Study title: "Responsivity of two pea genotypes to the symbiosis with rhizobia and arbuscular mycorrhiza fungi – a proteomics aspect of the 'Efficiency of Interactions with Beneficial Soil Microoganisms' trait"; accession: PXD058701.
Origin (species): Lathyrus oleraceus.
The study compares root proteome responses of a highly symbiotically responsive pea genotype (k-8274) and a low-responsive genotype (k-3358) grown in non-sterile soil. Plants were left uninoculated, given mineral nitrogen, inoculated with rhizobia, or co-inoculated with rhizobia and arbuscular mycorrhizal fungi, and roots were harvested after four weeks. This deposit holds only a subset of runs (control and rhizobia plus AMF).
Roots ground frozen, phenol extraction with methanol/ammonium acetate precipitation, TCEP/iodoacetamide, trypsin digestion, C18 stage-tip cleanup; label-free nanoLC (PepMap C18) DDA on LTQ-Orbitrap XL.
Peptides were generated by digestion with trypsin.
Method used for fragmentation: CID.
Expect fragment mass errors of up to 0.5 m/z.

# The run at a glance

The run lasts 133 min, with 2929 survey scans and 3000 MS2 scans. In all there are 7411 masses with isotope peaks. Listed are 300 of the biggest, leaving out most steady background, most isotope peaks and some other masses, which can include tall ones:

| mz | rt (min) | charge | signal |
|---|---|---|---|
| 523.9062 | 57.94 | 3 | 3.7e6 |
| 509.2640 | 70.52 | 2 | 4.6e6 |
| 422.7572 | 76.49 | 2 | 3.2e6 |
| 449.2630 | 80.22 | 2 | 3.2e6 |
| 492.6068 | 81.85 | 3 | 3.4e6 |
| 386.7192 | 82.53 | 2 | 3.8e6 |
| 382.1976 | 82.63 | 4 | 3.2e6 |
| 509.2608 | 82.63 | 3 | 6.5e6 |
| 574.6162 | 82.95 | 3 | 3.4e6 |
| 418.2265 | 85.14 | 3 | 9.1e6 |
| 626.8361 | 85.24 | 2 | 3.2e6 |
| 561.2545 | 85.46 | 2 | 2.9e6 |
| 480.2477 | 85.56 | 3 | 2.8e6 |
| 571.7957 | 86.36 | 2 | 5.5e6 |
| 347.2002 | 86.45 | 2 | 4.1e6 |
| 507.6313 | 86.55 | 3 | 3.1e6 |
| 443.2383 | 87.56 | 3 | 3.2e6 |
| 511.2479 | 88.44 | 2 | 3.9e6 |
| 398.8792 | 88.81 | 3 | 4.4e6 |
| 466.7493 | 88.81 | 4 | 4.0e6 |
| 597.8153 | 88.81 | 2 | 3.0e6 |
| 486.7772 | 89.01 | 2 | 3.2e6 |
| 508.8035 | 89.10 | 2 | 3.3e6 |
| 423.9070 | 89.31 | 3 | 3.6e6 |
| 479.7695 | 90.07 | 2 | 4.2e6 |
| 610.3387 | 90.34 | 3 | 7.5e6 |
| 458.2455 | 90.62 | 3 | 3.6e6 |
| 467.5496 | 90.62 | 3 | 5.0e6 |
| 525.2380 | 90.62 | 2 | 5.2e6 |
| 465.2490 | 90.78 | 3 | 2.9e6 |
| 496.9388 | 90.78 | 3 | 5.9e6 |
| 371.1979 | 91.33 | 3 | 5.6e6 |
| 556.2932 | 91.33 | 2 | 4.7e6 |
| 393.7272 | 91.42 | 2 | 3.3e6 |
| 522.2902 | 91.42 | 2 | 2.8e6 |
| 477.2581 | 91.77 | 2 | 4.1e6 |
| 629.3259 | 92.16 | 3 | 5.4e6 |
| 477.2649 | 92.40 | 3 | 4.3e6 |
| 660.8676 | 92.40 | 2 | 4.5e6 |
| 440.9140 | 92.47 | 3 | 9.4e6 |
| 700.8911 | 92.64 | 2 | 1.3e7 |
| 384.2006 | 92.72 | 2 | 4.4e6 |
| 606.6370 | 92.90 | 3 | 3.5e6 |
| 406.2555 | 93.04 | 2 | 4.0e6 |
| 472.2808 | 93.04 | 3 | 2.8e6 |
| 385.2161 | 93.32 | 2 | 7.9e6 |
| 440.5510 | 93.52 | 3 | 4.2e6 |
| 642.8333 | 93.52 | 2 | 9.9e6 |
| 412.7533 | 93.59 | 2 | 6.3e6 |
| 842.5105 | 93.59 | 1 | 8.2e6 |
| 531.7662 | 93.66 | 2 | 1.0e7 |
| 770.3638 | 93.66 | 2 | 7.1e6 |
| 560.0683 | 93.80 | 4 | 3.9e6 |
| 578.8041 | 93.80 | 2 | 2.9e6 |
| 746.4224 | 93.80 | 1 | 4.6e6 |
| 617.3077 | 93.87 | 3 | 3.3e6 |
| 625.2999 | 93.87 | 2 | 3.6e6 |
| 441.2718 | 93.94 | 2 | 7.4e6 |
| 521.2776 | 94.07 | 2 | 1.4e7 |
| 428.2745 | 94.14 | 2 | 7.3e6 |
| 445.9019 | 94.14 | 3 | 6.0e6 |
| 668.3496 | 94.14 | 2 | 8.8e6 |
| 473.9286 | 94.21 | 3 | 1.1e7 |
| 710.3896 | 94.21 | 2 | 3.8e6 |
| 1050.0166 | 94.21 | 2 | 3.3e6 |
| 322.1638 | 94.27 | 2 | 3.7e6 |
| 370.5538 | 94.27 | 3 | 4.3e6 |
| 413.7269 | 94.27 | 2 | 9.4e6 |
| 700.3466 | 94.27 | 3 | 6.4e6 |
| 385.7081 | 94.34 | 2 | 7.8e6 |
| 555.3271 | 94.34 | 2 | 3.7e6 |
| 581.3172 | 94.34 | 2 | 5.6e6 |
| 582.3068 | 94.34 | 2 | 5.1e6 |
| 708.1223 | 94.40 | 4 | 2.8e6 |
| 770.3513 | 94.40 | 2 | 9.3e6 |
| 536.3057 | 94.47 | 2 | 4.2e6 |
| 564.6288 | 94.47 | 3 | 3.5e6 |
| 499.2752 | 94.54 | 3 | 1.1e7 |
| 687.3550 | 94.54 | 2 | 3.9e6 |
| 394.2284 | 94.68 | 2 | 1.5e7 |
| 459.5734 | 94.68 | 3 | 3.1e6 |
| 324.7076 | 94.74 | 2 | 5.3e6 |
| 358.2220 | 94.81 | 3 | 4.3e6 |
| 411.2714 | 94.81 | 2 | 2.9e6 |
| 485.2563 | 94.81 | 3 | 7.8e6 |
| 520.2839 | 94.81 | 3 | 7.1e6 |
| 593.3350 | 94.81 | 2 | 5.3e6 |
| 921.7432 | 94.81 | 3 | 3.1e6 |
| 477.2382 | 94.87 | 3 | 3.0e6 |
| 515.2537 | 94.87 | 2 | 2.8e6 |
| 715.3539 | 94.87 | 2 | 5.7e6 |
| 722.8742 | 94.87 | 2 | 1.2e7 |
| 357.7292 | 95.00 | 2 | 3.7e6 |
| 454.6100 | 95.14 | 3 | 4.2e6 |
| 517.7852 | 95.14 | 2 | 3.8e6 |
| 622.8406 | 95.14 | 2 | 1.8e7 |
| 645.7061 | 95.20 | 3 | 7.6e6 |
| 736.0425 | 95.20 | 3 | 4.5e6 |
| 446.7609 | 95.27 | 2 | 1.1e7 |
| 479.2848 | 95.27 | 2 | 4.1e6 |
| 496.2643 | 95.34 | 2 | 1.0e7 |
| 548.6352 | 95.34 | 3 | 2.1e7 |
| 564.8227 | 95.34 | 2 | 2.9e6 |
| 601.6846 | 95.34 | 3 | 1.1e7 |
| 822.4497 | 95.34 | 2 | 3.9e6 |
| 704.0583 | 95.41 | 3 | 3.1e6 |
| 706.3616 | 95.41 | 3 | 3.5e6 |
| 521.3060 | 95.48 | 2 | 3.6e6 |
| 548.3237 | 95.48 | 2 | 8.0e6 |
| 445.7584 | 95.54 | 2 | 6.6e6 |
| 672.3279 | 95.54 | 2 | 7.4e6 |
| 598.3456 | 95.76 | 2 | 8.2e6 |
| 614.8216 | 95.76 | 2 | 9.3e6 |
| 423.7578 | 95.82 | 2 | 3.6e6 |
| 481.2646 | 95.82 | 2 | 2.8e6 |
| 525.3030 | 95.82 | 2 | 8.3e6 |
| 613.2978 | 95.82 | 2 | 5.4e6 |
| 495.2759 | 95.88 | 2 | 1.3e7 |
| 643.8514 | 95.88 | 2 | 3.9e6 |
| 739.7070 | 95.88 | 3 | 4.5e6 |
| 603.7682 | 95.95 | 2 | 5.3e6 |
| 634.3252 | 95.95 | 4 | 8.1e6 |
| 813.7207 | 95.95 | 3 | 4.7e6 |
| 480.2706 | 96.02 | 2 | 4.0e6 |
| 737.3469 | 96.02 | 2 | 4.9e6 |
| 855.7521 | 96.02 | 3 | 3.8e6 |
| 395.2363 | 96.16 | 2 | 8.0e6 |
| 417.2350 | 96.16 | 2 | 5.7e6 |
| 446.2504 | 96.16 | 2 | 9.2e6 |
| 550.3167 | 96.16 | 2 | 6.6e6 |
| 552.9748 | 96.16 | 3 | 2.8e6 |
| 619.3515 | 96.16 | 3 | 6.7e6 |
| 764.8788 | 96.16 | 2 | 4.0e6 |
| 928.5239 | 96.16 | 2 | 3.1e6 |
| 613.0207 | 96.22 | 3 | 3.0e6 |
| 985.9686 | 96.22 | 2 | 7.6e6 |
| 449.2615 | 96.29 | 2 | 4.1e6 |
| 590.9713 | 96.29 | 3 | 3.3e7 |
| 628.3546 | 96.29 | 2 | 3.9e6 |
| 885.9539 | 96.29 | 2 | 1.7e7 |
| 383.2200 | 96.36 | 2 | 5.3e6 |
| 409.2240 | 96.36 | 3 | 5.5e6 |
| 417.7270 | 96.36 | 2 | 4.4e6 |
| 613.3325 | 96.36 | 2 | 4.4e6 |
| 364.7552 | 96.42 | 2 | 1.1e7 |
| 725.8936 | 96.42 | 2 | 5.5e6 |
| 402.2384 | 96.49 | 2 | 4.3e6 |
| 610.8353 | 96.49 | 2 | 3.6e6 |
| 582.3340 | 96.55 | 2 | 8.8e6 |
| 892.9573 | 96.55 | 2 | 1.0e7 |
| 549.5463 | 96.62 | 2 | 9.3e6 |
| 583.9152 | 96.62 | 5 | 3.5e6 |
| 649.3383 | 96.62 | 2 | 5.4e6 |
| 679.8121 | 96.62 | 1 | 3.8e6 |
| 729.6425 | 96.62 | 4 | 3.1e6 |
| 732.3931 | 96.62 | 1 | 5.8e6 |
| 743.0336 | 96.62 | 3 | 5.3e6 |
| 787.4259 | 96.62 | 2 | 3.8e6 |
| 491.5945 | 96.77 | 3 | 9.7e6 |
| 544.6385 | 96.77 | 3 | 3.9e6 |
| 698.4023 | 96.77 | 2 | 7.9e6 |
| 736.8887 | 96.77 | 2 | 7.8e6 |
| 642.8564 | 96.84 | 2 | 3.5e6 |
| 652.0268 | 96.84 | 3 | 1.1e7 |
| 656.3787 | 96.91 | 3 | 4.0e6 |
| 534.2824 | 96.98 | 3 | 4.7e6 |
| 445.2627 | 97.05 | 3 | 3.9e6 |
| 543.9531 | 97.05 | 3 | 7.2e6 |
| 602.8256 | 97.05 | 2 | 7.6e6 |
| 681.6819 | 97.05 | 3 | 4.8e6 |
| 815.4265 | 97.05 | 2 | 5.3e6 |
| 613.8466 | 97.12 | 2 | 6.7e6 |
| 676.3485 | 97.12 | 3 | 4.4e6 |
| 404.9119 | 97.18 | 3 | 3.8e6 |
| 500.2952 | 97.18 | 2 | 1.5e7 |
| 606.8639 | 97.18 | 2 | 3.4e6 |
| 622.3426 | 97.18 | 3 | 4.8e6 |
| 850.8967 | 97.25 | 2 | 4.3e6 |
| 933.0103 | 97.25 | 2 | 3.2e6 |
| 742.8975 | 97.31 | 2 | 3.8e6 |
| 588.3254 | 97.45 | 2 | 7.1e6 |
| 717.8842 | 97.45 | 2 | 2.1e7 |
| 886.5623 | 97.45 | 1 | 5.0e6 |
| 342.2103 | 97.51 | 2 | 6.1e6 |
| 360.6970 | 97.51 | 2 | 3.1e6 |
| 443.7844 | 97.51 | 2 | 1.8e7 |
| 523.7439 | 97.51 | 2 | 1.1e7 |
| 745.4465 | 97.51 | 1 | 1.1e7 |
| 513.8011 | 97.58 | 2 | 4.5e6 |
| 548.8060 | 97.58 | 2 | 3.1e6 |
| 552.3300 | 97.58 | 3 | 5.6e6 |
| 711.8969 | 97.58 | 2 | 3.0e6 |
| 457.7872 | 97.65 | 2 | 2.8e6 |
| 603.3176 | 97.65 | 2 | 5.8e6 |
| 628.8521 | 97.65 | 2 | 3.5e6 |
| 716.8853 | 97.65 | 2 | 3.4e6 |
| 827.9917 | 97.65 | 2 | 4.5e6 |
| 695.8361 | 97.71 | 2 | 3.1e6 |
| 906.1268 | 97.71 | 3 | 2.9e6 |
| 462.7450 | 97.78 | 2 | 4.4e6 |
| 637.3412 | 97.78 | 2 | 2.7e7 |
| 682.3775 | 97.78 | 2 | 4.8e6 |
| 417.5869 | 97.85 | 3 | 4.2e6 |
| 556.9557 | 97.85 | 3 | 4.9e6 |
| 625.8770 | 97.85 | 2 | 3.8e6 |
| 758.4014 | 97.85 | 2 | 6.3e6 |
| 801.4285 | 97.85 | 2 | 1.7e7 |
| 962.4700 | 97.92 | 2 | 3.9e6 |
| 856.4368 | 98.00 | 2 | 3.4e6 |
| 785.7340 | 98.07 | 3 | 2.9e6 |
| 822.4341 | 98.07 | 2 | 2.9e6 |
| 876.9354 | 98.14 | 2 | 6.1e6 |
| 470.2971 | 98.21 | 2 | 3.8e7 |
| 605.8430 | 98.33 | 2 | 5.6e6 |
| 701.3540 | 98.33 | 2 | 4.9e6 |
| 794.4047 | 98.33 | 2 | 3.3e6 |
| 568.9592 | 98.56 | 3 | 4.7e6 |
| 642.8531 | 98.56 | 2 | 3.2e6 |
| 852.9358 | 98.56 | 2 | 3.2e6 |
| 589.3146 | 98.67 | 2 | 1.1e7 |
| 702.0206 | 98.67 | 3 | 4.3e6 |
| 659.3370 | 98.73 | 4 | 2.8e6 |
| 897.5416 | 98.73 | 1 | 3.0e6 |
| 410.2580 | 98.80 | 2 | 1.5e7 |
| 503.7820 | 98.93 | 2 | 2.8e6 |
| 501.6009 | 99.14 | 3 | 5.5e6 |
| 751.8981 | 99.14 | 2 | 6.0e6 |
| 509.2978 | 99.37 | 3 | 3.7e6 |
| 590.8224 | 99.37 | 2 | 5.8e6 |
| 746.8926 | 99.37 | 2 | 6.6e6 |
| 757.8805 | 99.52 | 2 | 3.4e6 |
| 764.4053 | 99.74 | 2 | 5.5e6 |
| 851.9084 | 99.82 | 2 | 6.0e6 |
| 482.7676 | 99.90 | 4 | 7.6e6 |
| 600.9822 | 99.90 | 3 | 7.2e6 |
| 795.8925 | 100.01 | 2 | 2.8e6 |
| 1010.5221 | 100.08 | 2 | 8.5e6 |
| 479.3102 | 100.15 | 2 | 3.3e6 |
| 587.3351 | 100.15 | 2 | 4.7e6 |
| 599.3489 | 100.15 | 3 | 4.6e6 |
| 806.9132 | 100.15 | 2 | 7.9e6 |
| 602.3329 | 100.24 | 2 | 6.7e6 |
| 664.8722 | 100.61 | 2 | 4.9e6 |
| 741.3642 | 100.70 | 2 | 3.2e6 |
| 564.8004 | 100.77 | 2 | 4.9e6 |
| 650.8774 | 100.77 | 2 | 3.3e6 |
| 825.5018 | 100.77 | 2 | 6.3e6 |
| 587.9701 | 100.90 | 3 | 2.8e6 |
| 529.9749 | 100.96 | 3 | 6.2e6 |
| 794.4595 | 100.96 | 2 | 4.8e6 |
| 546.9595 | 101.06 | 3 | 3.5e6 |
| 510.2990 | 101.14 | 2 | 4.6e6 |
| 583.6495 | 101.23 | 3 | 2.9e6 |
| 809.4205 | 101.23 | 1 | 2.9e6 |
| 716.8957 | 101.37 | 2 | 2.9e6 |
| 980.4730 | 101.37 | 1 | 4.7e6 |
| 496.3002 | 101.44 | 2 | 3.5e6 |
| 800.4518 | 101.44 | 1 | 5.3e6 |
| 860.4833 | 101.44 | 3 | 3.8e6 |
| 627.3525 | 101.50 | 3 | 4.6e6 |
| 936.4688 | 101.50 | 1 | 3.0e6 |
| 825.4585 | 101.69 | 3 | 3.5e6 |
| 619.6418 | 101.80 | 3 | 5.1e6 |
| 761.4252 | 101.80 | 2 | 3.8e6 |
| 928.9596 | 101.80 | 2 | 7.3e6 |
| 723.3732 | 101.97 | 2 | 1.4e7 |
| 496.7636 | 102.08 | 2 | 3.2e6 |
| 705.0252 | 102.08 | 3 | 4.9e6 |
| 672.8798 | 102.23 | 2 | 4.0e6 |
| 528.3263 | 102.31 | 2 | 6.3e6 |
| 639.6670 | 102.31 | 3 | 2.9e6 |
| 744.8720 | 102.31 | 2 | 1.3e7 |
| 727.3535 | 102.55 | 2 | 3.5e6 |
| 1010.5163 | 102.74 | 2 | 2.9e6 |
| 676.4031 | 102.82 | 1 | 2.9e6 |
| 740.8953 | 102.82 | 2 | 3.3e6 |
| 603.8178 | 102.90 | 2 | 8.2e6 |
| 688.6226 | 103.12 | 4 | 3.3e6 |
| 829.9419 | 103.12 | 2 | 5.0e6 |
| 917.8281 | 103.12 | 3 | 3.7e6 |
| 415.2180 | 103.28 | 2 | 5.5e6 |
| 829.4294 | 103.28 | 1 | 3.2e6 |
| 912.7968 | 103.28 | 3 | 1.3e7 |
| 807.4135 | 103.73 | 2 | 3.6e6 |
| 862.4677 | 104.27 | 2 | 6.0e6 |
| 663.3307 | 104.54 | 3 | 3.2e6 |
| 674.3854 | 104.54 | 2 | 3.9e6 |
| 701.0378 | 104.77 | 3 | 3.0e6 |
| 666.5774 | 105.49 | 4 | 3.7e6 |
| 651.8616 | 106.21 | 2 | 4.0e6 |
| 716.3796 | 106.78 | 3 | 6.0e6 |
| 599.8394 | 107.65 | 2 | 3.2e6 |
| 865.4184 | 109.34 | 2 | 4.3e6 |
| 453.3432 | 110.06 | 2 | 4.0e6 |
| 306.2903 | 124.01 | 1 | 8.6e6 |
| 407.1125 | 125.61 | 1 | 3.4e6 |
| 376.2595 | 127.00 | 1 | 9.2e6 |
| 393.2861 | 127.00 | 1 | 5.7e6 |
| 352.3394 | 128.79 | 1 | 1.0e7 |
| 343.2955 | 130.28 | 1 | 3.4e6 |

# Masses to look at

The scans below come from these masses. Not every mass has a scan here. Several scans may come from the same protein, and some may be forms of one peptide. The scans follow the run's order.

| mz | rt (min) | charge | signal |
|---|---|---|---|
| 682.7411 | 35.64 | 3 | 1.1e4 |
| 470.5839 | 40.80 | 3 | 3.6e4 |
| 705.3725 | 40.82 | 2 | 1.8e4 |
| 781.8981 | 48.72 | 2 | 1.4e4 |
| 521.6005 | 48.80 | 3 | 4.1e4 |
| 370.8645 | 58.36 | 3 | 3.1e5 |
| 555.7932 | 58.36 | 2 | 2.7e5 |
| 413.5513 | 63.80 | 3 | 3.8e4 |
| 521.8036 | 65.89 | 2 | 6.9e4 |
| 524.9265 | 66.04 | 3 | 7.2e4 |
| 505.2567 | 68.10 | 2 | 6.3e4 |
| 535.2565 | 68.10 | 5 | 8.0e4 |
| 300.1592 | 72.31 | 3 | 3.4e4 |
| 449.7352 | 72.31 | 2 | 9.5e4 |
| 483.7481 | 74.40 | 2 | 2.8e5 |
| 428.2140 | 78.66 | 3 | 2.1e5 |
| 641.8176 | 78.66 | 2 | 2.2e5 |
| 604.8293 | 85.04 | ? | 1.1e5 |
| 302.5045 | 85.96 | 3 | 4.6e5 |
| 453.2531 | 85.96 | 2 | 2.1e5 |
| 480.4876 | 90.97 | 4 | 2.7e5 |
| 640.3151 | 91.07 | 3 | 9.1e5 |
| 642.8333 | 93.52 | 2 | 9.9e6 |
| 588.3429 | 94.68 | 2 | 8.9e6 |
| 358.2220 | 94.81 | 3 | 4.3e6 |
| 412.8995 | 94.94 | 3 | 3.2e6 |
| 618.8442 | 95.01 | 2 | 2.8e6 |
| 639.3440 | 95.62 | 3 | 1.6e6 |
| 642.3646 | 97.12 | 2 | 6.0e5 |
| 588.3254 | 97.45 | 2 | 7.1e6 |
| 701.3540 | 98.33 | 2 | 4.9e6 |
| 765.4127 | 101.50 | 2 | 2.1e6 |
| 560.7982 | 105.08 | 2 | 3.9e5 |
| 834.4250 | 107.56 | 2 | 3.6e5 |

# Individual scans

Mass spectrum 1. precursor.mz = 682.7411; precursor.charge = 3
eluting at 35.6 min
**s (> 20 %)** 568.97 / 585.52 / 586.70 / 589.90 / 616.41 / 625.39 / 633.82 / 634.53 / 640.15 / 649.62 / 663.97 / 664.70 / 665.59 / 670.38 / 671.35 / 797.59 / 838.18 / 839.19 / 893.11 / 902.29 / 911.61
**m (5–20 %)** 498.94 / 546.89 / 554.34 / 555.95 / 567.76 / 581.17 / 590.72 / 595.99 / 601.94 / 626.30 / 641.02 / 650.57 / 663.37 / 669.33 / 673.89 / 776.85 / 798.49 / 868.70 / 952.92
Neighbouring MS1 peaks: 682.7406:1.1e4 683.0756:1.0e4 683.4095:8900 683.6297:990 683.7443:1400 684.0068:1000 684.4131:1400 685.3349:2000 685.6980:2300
Top candidate: unknown

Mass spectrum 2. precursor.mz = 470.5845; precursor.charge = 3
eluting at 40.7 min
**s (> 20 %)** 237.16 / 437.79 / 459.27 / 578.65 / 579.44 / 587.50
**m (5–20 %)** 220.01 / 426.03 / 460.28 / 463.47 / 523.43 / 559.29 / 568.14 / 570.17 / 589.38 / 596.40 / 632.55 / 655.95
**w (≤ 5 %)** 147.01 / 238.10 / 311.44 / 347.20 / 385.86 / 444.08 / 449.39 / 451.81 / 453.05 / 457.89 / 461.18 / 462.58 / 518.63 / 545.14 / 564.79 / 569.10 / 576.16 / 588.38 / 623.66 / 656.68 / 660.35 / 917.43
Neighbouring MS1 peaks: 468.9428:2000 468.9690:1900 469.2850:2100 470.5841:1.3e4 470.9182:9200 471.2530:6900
Top candidate: VHQKEQAEIAEK 0.99
Identified fragments: b2+ 237.16, y11+++ 437.79, y8++ 459.27, y9++ or b9-H2O++ 523.43, y10++ 587.50, y5+ 589.38, b11++ 632.55, y11++ 655.95, y6+ 660.35, y8+ 917.43

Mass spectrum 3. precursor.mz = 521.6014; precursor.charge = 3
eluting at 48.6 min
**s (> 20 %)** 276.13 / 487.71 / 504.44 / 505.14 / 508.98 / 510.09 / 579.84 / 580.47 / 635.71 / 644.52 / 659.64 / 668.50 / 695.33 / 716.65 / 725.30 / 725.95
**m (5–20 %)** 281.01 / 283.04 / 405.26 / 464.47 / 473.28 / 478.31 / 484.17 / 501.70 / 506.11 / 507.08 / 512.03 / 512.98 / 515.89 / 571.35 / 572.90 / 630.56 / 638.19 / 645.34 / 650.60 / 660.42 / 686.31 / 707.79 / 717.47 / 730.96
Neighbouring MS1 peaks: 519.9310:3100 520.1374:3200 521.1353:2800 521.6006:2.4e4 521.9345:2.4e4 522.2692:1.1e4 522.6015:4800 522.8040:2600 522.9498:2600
Top candidate: INSSSEIRRDETR 0.85
Identified fragments: y2+ 276.13, y3+ 405.26, y7++ 473.28, prec-H2O+++ 515.89, b10++ 579.84, b11++ 644.52, y11++ 668.50, y12++ 725.30

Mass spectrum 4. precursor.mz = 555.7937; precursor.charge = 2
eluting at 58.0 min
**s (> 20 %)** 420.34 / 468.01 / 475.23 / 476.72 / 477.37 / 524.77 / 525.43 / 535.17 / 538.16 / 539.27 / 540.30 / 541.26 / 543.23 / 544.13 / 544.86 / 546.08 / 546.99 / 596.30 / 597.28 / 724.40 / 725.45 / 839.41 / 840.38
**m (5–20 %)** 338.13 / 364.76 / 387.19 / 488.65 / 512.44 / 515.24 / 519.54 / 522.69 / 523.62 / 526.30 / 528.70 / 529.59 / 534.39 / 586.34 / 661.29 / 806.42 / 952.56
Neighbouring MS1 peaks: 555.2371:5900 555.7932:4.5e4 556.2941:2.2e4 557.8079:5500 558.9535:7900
Top candidate: SAIDKAGYTGK 0.99
Identified fragments: b4+ 387.19, y8++ 420.34, y9++ 476.72, y10++ 512.44, b5+ 515.24, y5+ 525.43, y5+ isotope 526.30, prec-H2O++ 546.99, b6+ 586.34, y6+ 596.30, y6+ isotope 597.28, y7+ 724.40, y7+ isotope 725.45, b8+ 806.42, y8+ 839.41, y8+ isotope 840.38, y9+ 952.56

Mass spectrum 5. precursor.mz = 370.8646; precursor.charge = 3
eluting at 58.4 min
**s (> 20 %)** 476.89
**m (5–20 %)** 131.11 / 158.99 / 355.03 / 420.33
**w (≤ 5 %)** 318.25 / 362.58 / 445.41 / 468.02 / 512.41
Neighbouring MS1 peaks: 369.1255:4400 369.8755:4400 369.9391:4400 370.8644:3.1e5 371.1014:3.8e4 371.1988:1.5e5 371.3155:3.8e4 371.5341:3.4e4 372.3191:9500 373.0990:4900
Same neutral mass as scan 4, in a different charge state and at about the same time. Recurring here: that scan's y8++, y9++ and y10++.
Top candidate: SAIDKAGYTGK 0.99
Identified fragments: a2+ 131.11, b2+ 158.99, y8++ 420.33, y9++ 476.89, y10++ 512.41

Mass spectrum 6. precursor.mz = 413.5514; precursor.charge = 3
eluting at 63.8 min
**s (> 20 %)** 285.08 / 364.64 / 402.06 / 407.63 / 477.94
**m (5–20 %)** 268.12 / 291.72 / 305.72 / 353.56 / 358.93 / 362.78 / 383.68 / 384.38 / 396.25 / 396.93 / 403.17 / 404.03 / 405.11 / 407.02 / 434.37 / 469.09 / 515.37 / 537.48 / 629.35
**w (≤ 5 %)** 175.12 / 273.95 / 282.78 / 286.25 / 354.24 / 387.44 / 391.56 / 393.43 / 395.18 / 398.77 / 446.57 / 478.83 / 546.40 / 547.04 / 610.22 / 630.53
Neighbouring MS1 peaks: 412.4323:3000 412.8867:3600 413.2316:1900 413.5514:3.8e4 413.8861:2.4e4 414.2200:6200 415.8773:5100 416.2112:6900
Top candidate: FHSTHNIQVR 0.99
Identified fragments: y1+ 175.12, b2+ 285.08, b5++ 305.72, b6++ 362.78, y9+++ 364.64, y6++ 383.68, y3+ 402.06, y3+ isotope 403.17, prec-H2O+++ 407.63, y7++ 434.37, y8++ 477.94, y4+ 515.37, y9++ 546.40, b5+ 610.22, y5+ 629.35, y5+ isotope 630.53

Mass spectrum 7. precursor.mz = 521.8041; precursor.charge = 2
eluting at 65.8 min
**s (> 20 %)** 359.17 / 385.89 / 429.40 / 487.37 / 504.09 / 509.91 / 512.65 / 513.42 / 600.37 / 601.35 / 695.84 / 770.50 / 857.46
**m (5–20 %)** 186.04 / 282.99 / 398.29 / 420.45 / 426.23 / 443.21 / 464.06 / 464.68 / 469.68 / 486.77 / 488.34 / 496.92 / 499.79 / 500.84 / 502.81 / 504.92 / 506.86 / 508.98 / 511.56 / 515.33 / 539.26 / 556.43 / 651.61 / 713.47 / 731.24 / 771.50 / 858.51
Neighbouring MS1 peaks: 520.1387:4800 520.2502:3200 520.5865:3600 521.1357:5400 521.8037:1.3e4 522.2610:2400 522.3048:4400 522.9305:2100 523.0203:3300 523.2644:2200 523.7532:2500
Top candidate: NASGIIKPSR 0.99
Identified fragments: b2+ 186.04, y3+ 359.17, y7++ 385.89, b5-NH3+ 426.23, y8++ 429.40, b5+ 443.21, y9++ 464.68, y4+ 487.37, y4+ isotope 488.34, prec-H2O++ 512.65, b6-NH3+ 539.26, b6+ 556.43, y5+ 600.37, y5+ isotope 601.35, y6+ 713.47, y7+ 770.50, y7+ isotope 771.50, y8+ 857.46, y8+ isotope 858.51

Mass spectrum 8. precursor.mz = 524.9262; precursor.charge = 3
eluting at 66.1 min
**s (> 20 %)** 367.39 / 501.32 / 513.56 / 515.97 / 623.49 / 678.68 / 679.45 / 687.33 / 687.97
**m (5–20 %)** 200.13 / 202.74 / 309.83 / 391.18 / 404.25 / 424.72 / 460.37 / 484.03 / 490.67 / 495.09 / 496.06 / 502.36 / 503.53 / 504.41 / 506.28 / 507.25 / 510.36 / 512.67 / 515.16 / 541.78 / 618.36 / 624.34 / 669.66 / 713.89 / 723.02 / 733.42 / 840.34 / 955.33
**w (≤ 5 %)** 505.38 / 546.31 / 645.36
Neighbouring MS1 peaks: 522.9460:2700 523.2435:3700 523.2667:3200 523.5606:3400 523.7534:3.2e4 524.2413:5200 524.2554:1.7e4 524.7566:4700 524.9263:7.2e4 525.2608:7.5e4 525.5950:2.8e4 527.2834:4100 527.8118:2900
Top candidate: AKQYYADDVDRTK 0.99
Identified fragments: b2+ 200.13, y3++ 202.74, y5++ 309.83, y6++ 367.39, y3+ 404.25, y7++ 424.72, y8++ 460.37, y4-H2O+ or y12+++ 501.32, y9++ 541.78, y5+ 618.36, y10++ 623.49, y11++ 687.33, b12++ 713.89, y6+ 733.42, b7+ 840.34, b8+ 955.33

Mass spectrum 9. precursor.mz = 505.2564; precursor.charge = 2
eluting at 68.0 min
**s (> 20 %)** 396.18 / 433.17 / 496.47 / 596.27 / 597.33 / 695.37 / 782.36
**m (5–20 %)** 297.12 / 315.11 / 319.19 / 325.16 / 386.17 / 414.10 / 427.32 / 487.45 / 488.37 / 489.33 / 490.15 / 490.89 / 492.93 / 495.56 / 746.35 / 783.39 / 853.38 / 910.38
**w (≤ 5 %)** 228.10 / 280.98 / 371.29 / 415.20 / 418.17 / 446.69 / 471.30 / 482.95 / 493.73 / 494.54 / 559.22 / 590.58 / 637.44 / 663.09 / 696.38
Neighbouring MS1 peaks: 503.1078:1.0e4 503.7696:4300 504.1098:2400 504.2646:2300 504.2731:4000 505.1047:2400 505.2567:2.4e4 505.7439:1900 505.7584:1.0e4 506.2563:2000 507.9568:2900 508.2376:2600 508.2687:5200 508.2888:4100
Top candidate: VGASVYNSGR 0.99
Identified fragments: b3+ 228.10, b4-H2O+ 297.12, b4+ 315.11, y3+ 319.19, a5+ 386.17, b5-H2O+ 396.18, b5+ 414.10, y8++ 427.32, y4+ 433.17, prec-H2O++ 496.47, b6-H2O+ 559.22, y5+ 596.27, y5+ isotope 597.33, y6+ 695.37, y6+ isotope 696.38, y7+ 782.36, y7+ isotope 783.39, y8+ 853.38, y9+ 910.38

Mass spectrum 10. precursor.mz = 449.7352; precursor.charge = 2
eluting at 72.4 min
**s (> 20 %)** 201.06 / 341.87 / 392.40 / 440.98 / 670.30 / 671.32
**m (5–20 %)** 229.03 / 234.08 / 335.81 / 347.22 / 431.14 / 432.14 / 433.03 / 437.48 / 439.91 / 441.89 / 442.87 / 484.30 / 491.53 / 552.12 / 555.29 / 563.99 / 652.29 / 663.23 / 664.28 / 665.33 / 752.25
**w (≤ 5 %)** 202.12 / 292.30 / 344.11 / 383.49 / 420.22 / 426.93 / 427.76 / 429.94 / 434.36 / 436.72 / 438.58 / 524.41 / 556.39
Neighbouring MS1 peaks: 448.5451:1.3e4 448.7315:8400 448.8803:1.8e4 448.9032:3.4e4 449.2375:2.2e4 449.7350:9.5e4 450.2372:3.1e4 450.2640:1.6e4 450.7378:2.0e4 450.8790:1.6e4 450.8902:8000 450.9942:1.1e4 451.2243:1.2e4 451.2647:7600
Top candidate: DIDAHLSK 0.99
Identified fragments: a2+ 201.06, b2+ 229.03, y2+ 234.08, y6++ 335.81, b3+ 344.11, y3+ 347.22, y7++ 392.40, prec-H2O++ 440.98, y4+ 484.30, b5+ 552.12, y5+ 555.29, y5+ isotope 556.39, y6-H2O+ 652.29, b6+ 665.33, y6+ 670.30, y6+ isotope 671.32, b7+ 752.25

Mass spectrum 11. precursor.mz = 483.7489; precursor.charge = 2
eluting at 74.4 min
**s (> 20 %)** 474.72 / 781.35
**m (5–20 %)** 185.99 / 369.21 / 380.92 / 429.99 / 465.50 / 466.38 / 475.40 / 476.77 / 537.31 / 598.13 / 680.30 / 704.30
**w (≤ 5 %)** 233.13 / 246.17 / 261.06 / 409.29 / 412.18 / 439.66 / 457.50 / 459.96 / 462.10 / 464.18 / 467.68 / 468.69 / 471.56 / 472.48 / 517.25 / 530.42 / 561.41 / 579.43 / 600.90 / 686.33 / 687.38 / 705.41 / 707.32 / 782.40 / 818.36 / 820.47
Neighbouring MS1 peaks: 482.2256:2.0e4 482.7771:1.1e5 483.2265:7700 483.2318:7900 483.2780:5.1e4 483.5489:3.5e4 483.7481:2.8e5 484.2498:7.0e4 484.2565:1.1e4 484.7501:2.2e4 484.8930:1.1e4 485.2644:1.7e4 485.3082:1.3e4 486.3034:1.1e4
Top candidate: NATYEQIK 0.99
Identified fragments: b2+ 185.99, prec-H2O++ 474.72, y4+ 517.25, y5+ 680.30, b6+ 707.32, y6+ 781.35, y6+ isotope 782.40, b7+ 820.47

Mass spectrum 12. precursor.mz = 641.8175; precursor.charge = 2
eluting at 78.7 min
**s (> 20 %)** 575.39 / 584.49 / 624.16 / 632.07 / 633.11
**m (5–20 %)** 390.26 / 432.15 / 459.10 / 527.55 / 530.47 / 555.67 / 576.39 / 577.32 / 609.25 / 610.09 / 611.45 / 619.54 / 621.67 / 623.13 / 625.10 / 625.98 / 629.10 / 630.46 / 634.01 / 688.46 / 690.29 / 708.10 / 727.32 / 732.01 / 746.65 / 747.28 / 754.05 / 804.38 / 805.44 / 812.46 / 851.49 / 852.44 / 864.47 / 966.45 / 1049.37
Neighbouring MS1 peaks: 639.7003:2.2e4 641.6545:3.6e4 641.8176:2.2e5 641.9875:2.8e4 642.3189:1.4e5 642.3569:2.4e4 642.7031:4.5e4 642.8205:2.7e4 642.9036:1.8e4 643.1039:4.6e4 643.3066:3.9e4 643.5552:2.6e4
Top candidate: DGGSDYLGKGVSK 0.99
Identified fragments: y4+ 390.26, b5+ 432.15, y10++ 527.55, y6+ 575.39, y6+ isotope 576.39, y12++ 584.49, prec-H2O++ 633.11, y7+ 688.46, b7-H2O+ 690.29, b8-H2O+ 747.28, y8+ 851.49, y8+ isotope 852.44, y9+ 966.45, b11+ 1049.37

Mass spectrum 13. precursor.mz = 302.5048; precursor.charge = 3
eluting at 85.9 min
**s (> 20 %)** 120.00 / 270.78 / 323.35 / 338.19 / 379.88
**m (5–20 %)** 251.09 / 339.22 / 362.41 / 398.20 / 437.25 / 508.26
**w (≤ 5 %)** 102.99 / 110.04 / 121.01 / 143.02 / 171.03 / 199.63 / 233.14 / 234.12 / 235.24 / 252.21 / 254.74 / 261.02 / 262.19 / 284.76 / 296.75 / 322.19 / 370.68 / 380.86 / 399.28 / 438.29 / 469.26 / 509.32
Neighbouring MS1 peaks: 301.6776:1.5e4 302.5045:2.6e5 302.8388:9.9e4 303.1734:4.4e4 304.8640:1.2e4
Top candidate: FLHAVYR 0.99
Identified fragments: Imm-F 120.00, a2+ 233.14, y4++ 254.74, b5++ 284.76, y5++ 323.35, y2+ 338.19, y6++ 379.88, b3+ 398.20, b3+ isotope 399.28, y3+ 437.25, y3+ isotope 438.29, y4+ 508.26, y4+ isotope 509.32

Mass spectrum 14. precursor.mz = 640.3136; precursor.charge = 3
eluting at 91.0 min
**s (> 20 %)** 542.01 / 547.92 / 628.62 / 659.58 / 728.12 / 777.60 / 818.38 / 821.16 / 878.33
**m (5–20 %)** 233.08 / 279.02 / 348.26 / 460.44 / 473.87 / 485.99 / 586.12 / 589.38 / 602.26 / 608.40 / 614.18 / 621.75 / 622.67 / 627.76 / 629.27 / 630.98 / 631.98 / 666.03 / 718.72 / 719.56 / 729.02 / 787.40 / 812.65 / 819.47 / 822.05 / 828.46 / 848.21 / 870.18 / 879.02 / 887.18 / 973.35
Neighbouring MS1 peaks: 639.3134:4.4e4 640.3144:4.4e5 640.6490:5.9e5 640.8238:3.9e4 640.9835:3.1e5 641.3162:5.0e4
Top candidate: YDSVHGQWKNDELTVK 0.99
Identified fragments: b4++ 233.08, b2+ 279.02, b3-H2O+ 348.26, y4+ 460.44, y8++ 473.87, y12+++ 485.99, y14+++ 547.92, y5+ 589.38, b5+ 602.26, b10++ 608.40, y10++ 630.98, y11++ 659.58, b11++ 666.03, y12++ 728.12, y13++ 777.60, b7+ 787.40, y7+ 818.38, y7+ isotope 819.47, y14++ 821.16, b14-H2O++ 828.46, b15++ 887.18, b8+ 973.35

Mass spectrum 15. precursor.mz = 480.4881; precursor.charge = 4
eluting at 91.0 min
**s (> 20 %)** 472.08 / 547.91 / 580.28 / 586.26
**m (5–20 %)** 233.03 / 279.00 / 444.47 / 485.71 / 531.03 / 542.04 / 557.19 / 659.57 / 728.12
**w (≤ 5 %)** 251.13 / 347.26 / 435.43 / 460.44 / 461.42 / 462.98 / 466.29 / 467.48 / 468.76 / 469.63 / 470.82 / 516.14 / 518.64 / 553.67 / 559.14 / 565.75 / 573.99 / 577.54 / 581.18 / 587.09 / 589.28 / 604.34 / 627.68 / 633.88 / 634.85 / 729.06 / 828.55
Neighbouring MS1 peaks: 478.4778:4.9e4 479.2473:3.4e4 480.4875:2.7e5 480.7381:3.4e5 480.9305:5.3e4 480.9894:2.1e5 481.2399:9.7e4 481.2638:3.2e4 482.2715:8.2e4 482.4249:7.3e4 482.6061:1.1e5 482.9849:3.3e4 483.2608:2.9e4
The same neutral mass as scan 14, in a different charge state and at about the same time. The peaks in common include scan 14's b2+, y4+, y5+, y11++ and y14+++.
Top candidate: YDSVHGQWKNDELTVK 0.99
Identified fragments: a2+ 251.13, b2+ 279.00, y3+ 347.26, y4+ 460.44, y14+++ 547.91, y15-H2O+++ or y15-NH3+++ 580.28, y15+++ 586.26, y5+ 589.28, y11++ 659.57

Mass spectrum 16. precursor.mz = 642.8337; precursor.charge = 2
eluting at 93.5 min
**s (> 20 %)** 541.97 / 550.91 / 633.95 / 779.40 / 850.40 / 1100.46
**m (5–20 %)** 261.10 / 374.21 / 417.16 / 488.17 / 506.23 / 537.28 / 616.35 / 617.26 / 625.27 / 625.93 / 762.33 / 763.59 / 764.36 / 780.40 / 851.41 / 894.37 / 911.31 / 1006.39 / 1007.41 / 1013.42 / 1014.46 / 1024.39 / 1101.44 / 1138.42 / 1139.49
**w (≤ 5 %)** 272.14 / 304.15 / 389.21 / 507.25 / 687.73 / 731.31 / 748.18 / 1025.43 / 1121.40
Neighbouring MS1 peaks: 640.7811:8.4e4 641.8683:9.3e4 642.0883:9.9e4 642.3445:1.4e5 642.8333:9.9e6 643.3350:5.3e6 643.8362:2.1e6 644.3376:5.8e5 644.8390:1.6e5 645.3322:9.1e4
Top candidate: LASYAQNYINK 0.99
Identified fragments: y2+ 261.10, b3+ 272.14, y3+ 374.21, b4-H2O+ 417.16, b5-H2O+ 488.17, b5+ 506.23, y4+ 537.28, y9++ 550.91, b6-H2O+ 616.35, prec-H2O++ 633.95, b7-NH3+ 731.31, b7+ 748.18, y6-NH3+ 762.33, y6+ 779.40, y6+ isotope 780.40, y7+ 850.40, y7+ isotope 851.41, b8-NH3+ 894.37, b8+ 911.31, b9-H2O+ 1006.39, b9-NH3+ 1007.41, y8+ 1013.42, y8+ isotope 1014.46, b9+ 1024.39, b9+ isotope 1025.43, y9+ 1100.46, y9+ isotope 1101.44, b10-NH3+ 1121.40, b10+ 1138.42, b10+ isotope 1139.49

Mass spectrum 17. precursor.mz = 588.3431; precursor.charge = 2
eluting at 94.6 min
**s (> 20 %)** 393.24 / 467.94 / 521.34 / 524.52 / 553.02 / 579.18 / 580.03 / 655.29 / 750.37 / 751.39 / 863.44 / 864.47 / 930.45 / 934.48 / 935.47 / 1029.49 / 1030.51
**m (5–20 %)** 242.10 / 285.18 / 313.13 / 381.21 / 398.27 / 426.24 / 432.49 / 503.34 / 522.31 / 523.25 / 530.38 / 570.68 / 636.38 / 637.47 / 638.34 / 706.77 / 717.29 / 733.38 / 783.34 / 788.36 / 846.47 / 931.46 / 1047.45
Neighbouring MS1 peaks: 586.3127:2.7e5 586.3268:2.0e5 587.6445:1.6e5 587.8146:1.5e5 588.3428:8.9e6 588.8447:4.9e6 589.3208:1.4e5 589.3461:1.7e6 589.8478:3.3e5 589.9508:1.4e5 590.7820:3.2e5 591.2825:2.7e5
Top candidate: AGIALNDKFVK 0.99
Identified fragments: b3+ 242.10, a4+ 285.18, b4+ 313.13, y3+ 393.24, a5+ 398.27, b5+ 426.24, y7++ 432.49, y8++ 467.94, y4-H2O+ 503.34, y4+ 521.34, y4+ isotope 522.31, y9++ 524.52, y10++ 553.02, prec-H2O++ 579.18, y5+ 636.38, y5+ isotope 637.47, b7-NH3+ 638.34, b7+ 655.29, y6-NH3+ 733.38, y6+ 750.37, y6+ isotope 751.39, b8+ 783.34, y7-NH3+ 846.47, y7+ 863.44, y7+ isotope 864.47, b9+ 930.45, b9+ isotope 931.46, y8+ 934.48, y8+ isotope 935.47, b10+ 1029.49, b10+ isotope 1030.51, y9+ 1047.45

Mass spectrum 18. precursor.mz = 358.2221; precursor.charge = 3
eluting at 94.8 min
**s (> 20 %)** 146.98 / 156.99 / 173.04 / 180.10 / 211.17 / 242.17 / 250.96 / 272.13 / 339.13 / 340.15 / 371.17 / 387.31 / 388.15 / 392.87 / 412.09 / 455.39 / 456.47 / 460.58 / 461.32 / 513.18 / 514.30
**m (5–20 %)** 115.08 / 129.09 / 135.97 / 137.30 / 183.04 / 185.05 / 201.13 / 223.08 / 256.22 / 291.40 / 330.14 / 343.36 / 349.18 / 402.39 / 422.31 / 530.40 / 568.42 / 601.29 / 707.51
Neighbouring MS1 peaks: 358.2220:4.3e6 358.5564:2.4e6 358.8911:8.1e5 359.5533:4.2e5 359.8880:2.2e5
Top candidate: none found

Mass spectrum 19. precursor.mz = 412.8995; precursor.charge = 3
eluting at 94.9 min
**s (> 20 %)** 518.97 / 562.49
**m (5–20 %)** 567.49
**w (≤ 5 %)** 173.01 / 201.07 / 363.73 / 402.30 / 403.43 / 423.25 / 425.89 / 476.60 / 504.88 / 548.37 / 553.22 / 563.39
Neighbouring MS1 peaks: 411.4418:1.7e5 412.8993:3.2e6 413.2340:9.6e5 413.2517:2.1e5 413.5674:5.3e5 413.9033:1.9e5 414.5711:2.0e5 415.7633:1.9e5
Top candidate: ISGEALKDLYK 0.90
Identified fragments: b2+ 201.07, y9++ 518.97, y10++ 562.49

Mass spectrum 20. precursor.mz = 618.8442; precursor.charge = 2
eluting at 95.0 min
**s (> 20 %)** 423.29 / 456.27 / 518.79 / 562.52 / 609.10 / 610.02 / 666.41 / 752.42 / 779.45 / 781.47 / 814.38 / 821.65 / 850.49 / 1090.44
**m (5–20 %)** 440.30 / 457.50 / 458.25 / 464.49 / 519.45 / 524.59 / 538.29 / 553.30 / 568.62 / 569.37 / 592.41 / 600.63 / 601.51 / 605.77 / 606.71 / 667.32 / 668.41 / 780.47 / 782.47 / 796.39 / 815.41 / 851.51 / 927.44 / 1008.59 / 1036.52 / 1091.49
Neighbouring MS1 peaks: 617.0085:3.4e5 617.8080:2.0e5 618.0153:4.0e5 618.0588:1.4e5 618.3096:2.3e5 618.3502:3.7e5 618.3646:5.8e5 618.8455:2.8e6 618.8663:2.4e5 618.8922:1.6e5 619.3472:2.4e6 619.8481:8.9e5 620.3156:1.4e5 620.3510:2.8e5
Top candidate: ISGEALKDLYK 0.99
Identified fragments: y3+ 423.29, b5-H2O+ 440.30, b5+ 458.25, y9++ 518.79, y4+ 538.29, b6-H2O+ 553.30, y10++ 562.52, prec-H2O++ 610.02, y5+ 666.41, y5+ isotope 667.32, y6+ 779.45, y6+ isotope 780.47, b8-H2O+ 796.39, b8+ 814.38, b8+ isotope 815.41, y7+ 850.49, y7+ isotope 851.51, b9+ 927.44, y9+ 1036.52, b10+ 1090.44, b10+ isotope 1091.49

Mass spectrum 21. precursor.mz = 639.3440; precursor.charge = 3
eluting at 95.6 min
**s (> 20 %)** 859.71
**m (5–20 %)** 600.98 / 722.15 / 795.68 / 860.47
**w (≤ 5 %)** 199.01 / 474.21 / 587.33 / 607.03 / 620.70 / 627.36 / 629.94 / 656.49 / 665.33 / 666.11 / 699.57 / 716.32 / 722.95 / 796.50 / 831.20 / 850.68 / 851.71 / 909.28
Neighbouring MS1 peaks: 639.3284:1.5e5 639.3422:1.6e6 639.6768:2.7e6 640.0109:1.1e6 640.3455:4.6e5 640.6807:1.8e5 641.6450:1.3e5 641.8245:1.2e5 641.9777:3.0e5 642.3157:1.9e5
Top candidate: VVGAFLEGGTPDENKAIAK 0.90
Identified fragments: b5+ 474.21, b6+ 587.33, y12++ 600.98, y13++ 665.33, b7+ 716.32, y14++ 722.15, y15++ 795.68, y16++ 831.20, y17++ 859.71, y18++ 909.28

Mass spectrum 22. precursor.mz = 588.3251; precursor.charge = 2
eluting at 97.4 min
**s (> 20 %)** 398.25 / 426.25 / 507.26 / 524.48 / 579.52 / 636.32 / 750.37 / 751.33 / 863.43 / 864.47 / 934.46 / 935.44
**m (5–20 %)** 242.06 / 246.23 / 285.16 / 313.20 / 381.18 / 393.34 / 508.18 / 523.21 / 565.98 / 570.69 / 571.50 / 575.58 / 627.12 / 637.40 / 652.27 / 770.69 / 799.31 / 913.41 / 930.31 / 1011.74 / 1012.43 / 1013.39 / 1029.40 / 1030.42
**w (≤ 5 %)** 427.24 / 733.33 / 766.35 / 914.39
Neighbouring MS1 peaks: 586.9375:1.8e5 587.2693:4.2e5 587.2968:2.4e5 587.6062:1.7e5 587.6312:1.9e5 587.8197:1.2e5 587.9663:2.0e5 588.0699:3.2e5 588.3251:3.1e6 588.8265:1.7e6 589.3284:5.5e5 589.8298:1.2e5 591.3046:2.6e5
Top candidate: AGIALNENFVK 0.99
Identified fragments: b3+ 242.06, y2+ 246.23, a4+ 285.16, b4+ 313.20, y3+ 393.34, a5+ 398.25, b5+ 426.25, b5+ isotope 427.24, y4+ 507.26, b6-NH3+ 523.21, y9++ 524.48, prec-H2O++ 579.52, y5+ 636.32, y5+ isotope 637.40, b7-NH3+ 652.27, y6-NH3+ 733.33, y6+ 750.37, y6+ isotope 751.33, b8-NH3+ 766.35, y7+ 863.43, y7+ isotope 864.47, b9-NH3+ 913.41, b9-NH3+ isotope 914.39, b9+ 930.31, y8+ 934.46, y8+ isotope 935.44, b10-NH3+ 1012.43, b10-NH3+ isotope 1013.39

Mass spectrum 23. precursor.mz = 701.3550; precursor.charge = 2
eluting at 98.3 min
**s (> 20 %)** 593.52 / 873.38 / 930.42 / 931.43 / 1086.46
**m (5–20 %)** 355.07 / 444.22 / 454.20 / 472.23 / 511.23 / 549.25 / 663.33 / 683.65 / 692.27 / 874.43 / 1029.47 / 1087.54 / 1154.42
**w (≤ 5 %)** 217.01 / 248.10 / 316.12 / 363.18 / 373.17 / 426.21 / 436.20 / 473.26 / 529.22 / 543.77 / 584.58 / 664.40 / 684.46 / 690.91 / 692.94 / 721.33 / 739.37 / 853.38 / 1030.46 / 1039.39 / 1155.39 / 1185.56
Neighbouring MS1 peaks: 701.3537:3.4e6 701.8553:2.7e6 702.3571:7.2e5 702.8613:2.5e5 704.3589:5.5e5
Top candidate: SEVGVGPINWDTK 0.99
Identified fragments: b2+ 217.01, y2+ 248.10, b3+ 316.12, b4-H2O+ 355.07, y3+ 363.18, b4+ 373.17, a5+ 444.22, b5-H2O+ 454.20, b5+ 472.23, b5+ isotope 473.26, b6-H2O+ 511.23, b6+ 529.22, y10++ 543.77, y4+ 549.25, y11++ 593.52, y5+ 663.33, y5+ isotope 664.40, prec-H2O++ 692.27, b8-H2O+ 721.33, b8+ 739.37, b9+ 853.38, y7+ 873.38, y7+ isotope 874.43, y8+ 930.42, y8+ isotope 931.43, y9+ 1029.47, y9+ isotope 1030.46, b10+ 1039.39, y10+ 1086.46, y10+ isotope 1087.54, b11+ 1154.42, b11+ isotope 1155.39, y11+ 1185.56

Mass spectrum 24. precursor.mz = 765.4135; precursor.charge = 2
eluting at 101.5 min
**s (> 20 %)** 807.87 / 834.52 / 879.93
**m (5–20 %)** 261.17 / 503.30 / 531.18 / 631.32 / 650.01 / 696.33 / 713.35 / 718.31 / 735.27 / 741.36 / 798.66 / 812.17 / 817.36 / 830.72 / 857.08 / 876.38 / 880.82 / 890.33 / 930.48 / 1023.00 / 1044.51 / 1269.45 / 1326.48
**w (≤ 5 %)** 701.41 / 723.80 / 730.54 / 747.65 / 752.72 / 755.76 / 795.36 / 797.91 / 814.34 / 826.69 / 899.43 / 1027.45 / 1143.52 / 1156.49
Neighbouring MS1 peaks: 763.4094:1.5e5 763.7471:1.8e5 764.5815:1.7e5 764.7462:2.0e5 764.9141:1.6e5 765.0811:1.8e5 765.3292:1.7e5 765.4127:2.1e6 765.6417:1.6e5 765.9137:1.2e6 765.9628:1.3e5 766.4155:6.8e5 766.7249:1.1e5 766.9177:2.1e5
Top candidate: SAEVVNIVSQELGGK 0.99
Identified fragments: y3+ 261.17, y5+ 503.30, y6+ 631.32, b7-NH3+ 696.33, y7-NH3+ 701.41, b7+ 713.35, y7+ 718.31, b8-NH3+ 795.36, y8+ 817.36, b9+ 899.43, y9+ 930.48, y10+ 1044.51, y11+ 1143.52, b11+ 1156.49, b12+ 1269.45

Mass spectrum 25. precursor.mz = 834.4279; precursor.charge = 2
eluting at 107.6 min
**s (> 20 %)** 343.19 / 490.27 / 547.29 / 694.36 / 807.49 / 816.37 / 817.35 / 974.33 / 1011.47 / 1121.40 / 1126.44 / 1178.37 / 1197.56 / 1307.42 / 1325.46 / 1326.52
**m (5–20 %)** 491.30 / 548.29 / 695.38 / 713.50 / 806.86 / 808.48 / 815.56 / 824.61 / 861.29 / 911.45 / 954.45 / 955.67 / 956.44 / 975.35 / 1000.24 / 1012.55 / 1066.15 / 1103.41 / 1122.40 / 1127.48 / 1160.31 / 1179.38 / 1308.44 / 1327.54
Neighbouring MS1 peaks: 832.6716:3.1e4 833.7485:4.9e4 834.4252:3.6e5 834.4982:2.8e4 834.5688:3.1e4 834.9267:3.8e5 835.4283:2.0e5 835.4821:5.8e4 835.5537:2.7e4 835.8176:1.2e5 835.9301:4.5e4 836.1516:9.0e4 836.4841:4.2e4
Top candidate: ELVEADGFLFGFPAR 0.99
Identified fragments: y3+ 343.19, y4+ 490.27, y4+ isotope 491.30, y5+ 547.29, y5+ isotope 548.29, y6+ 694.36, y6+ isotope 695.38, y13++ 713.50, y7+ 807.49, y7+ isotope 808.48, b8+ 861.29, y8+ 954.45, b9-H2O+ 956.44, b9+ 974.33, b9+ isotope 975.35, y9+ 1011.47, y9+ isotope 1012.55, b10-H2O+ 1103.41, b10+ 1121.40, b10+ isotope 1122.40, y10+ 1126.44, y10+ isotope 1127.48, b11+ 1178.37, b11+ isotope 1179.38, y11+ 1197.56, b12-H2O+ 1307.42, b12-H2O+ isotope 1308.44, b12+ 1325.46

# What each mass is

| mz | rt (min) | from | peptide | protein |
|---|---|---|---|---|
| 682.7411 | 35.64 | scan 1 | not assigned | - |
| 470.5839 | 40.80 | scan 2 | VHQKEQAEIAEK | 2-oxoglutarate dehydrogenase, mitochondrial (A0A9D4Y1Z3) |
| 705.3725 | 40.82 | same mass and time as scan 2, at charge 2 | VHQKEQAEIAEK | 2-oxoglutarate dehydrogenase, mitochondrial (A0A9D4Y1Z3) |
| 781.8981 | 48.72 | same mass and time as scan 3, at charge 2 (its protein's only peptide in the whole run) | INSSSEIRRDETR | Isoflavone 2'-hydroxylase (A0A9D4VKV6) (rests on one peptide) |
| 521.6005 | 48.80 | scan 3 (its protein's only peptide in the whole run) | INSSSEIRRDETR | Isoflavone 2'-hydroxylase (A0A9D4VKV6) (rests on one peptide) |
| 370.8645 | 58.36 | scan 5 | SAIDKAGYTGK | phosphopyruvate hydratase (A0A9D4XT24) |
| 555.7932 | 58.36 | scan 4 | SAIDKAGYTGK | phosphopyruvate hydratase (A0A9D4XT24) |
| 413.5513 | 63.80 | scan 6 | FHSTHNIQVR | Pyruvate kinase (A0A9D5AC81) |
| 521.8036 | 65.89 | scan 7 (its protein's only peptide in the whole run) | NASGIIKPSR | ABC transporter G member 36 (A0A9D4XLZ6) (rests on one peptide) |
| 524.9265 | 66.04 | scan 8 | AKQYYADDVDRTK | 2-oxoglutarate dehydrogenase, mitochondrial (A0A9D4Y1Z3) |
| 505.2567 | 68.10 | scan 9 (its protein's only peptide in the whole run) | VGASVYNSGR | NADH dehydrogenase [ubiquinone] 1 alpha subcomplex subunit 13 (A0A9D5A6W5) (rests on one peptide) |
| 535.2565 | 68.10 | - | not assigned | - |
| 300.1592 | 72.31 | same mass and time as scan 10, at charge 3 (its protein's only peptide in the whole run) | DIDAHLSK | Bet v I/Major latex protein domain-containing protein (A0A9D4XL08) (rests on one peptide) |
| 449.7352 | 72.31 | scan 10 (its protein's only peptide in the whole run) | DIDAHLSK | Bet v I/Major latex protein domain-containing protein (A0A9D4XL08) (rests on one peptide) |
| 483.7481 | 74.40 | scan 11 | NATYEQIK | a variant or close relative of GAPC1 |
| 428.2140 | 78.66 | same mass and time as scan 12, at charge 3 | DGGSDYLGKGVSK | phosphopyruvate hydratase (A0A9D4XT24) |
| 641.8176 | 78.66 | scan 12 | DGGSDYLGKGVSK | phosphopyruvate hydratase (A0A9D4XT24) |
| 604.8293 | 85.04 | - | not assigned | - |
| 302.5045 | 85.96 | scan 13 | FLHAVYR | Lactoylglutathione lyase (A0A9D5BNS8) |
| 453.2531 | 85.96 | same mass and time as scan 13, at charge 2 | FLHAVYR | Lactoylglutathione lyase (A0A9D5BNS8) |
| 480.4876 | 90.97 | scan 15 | YDSVHGQWKNDELTVK | GAPC1 |
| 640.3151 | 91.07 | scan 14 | YDSVHGQWKNDELTVK | GAPC1 |
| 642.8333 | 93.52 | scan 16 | LASYAQNYINK | Proteinase B (A0A9D5BMS9) |
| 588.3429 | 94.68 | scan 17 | AGIALNDKFVK | GAPC1 |
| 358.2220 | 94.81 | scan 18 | not assigned | - |
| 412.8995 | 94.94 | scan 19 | ISGEALKDLYK | phosphopyruvate hydratase (A0A9D4XT24) |
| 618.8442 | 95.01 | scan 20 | ISGEALKDLYK | phosphopyruvate hydratase (A0A9D4XT24) |
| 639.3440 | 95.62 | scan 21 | VVGAFLEGGTPDENKAIAK | Monodehydroascorbate reductase (Q40977) |
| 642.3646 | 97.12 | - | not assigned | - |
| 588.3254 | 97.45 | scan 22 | AGIALNENFVK | a variant or close relative of GAPC1 |
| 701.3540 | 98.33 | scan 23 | SEVGVGPINWDTK | Proteinase B (A0A9D5BMS9) |
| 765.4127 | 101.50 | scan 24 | SAEVVNIVSQELGGK | Lactoylglutathione lyase (A0A9D5BNS8) |
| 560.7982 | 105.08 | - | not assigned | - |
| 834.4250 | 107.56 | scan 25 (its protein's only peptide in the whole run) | ELVEADGFLFGFPAR | NAD(P)H dehydrogenase (quinone) (A0A9D5BQN9) (rests on one peptide) |

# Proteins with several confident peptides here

- Scans 2 and 8: 2 peptides of 2-oxoglutarate dehydrogenase, mitochondrial (KIW84_035600, A0A9D4Y1Z3). These scans cover residues 381-393 and 1001-1012 of its 1023 residues.
- Scans 4, 5, 12, 19 and 20: 3 peptides of phosphopyruvate hydratase (KIW84_031434, A0A9D4XT24). These scans cover residues 53-65, 234-244 and 278-288 of its 444 residues.
- Scans 11, 14, 15, 17 and 22: 4 peptides of Glyceraldehyde-3-phosphate dehydrogenase, cytosolic (GAPC1, P34922) or of its close relatives.
- Scans 13 and 24: 2 peptides of Lactoylglutathione lyase (KIW84_014886, A0A9D5BNS8). These scans cover residues 22-28 and 234-248 of its 287 residues.
- Scans 16 and 23: 2 peptides of Proteinase B (KIW84_014330, A0A9D5BMS9). These scans cover residues 75-98 of its 213 residues.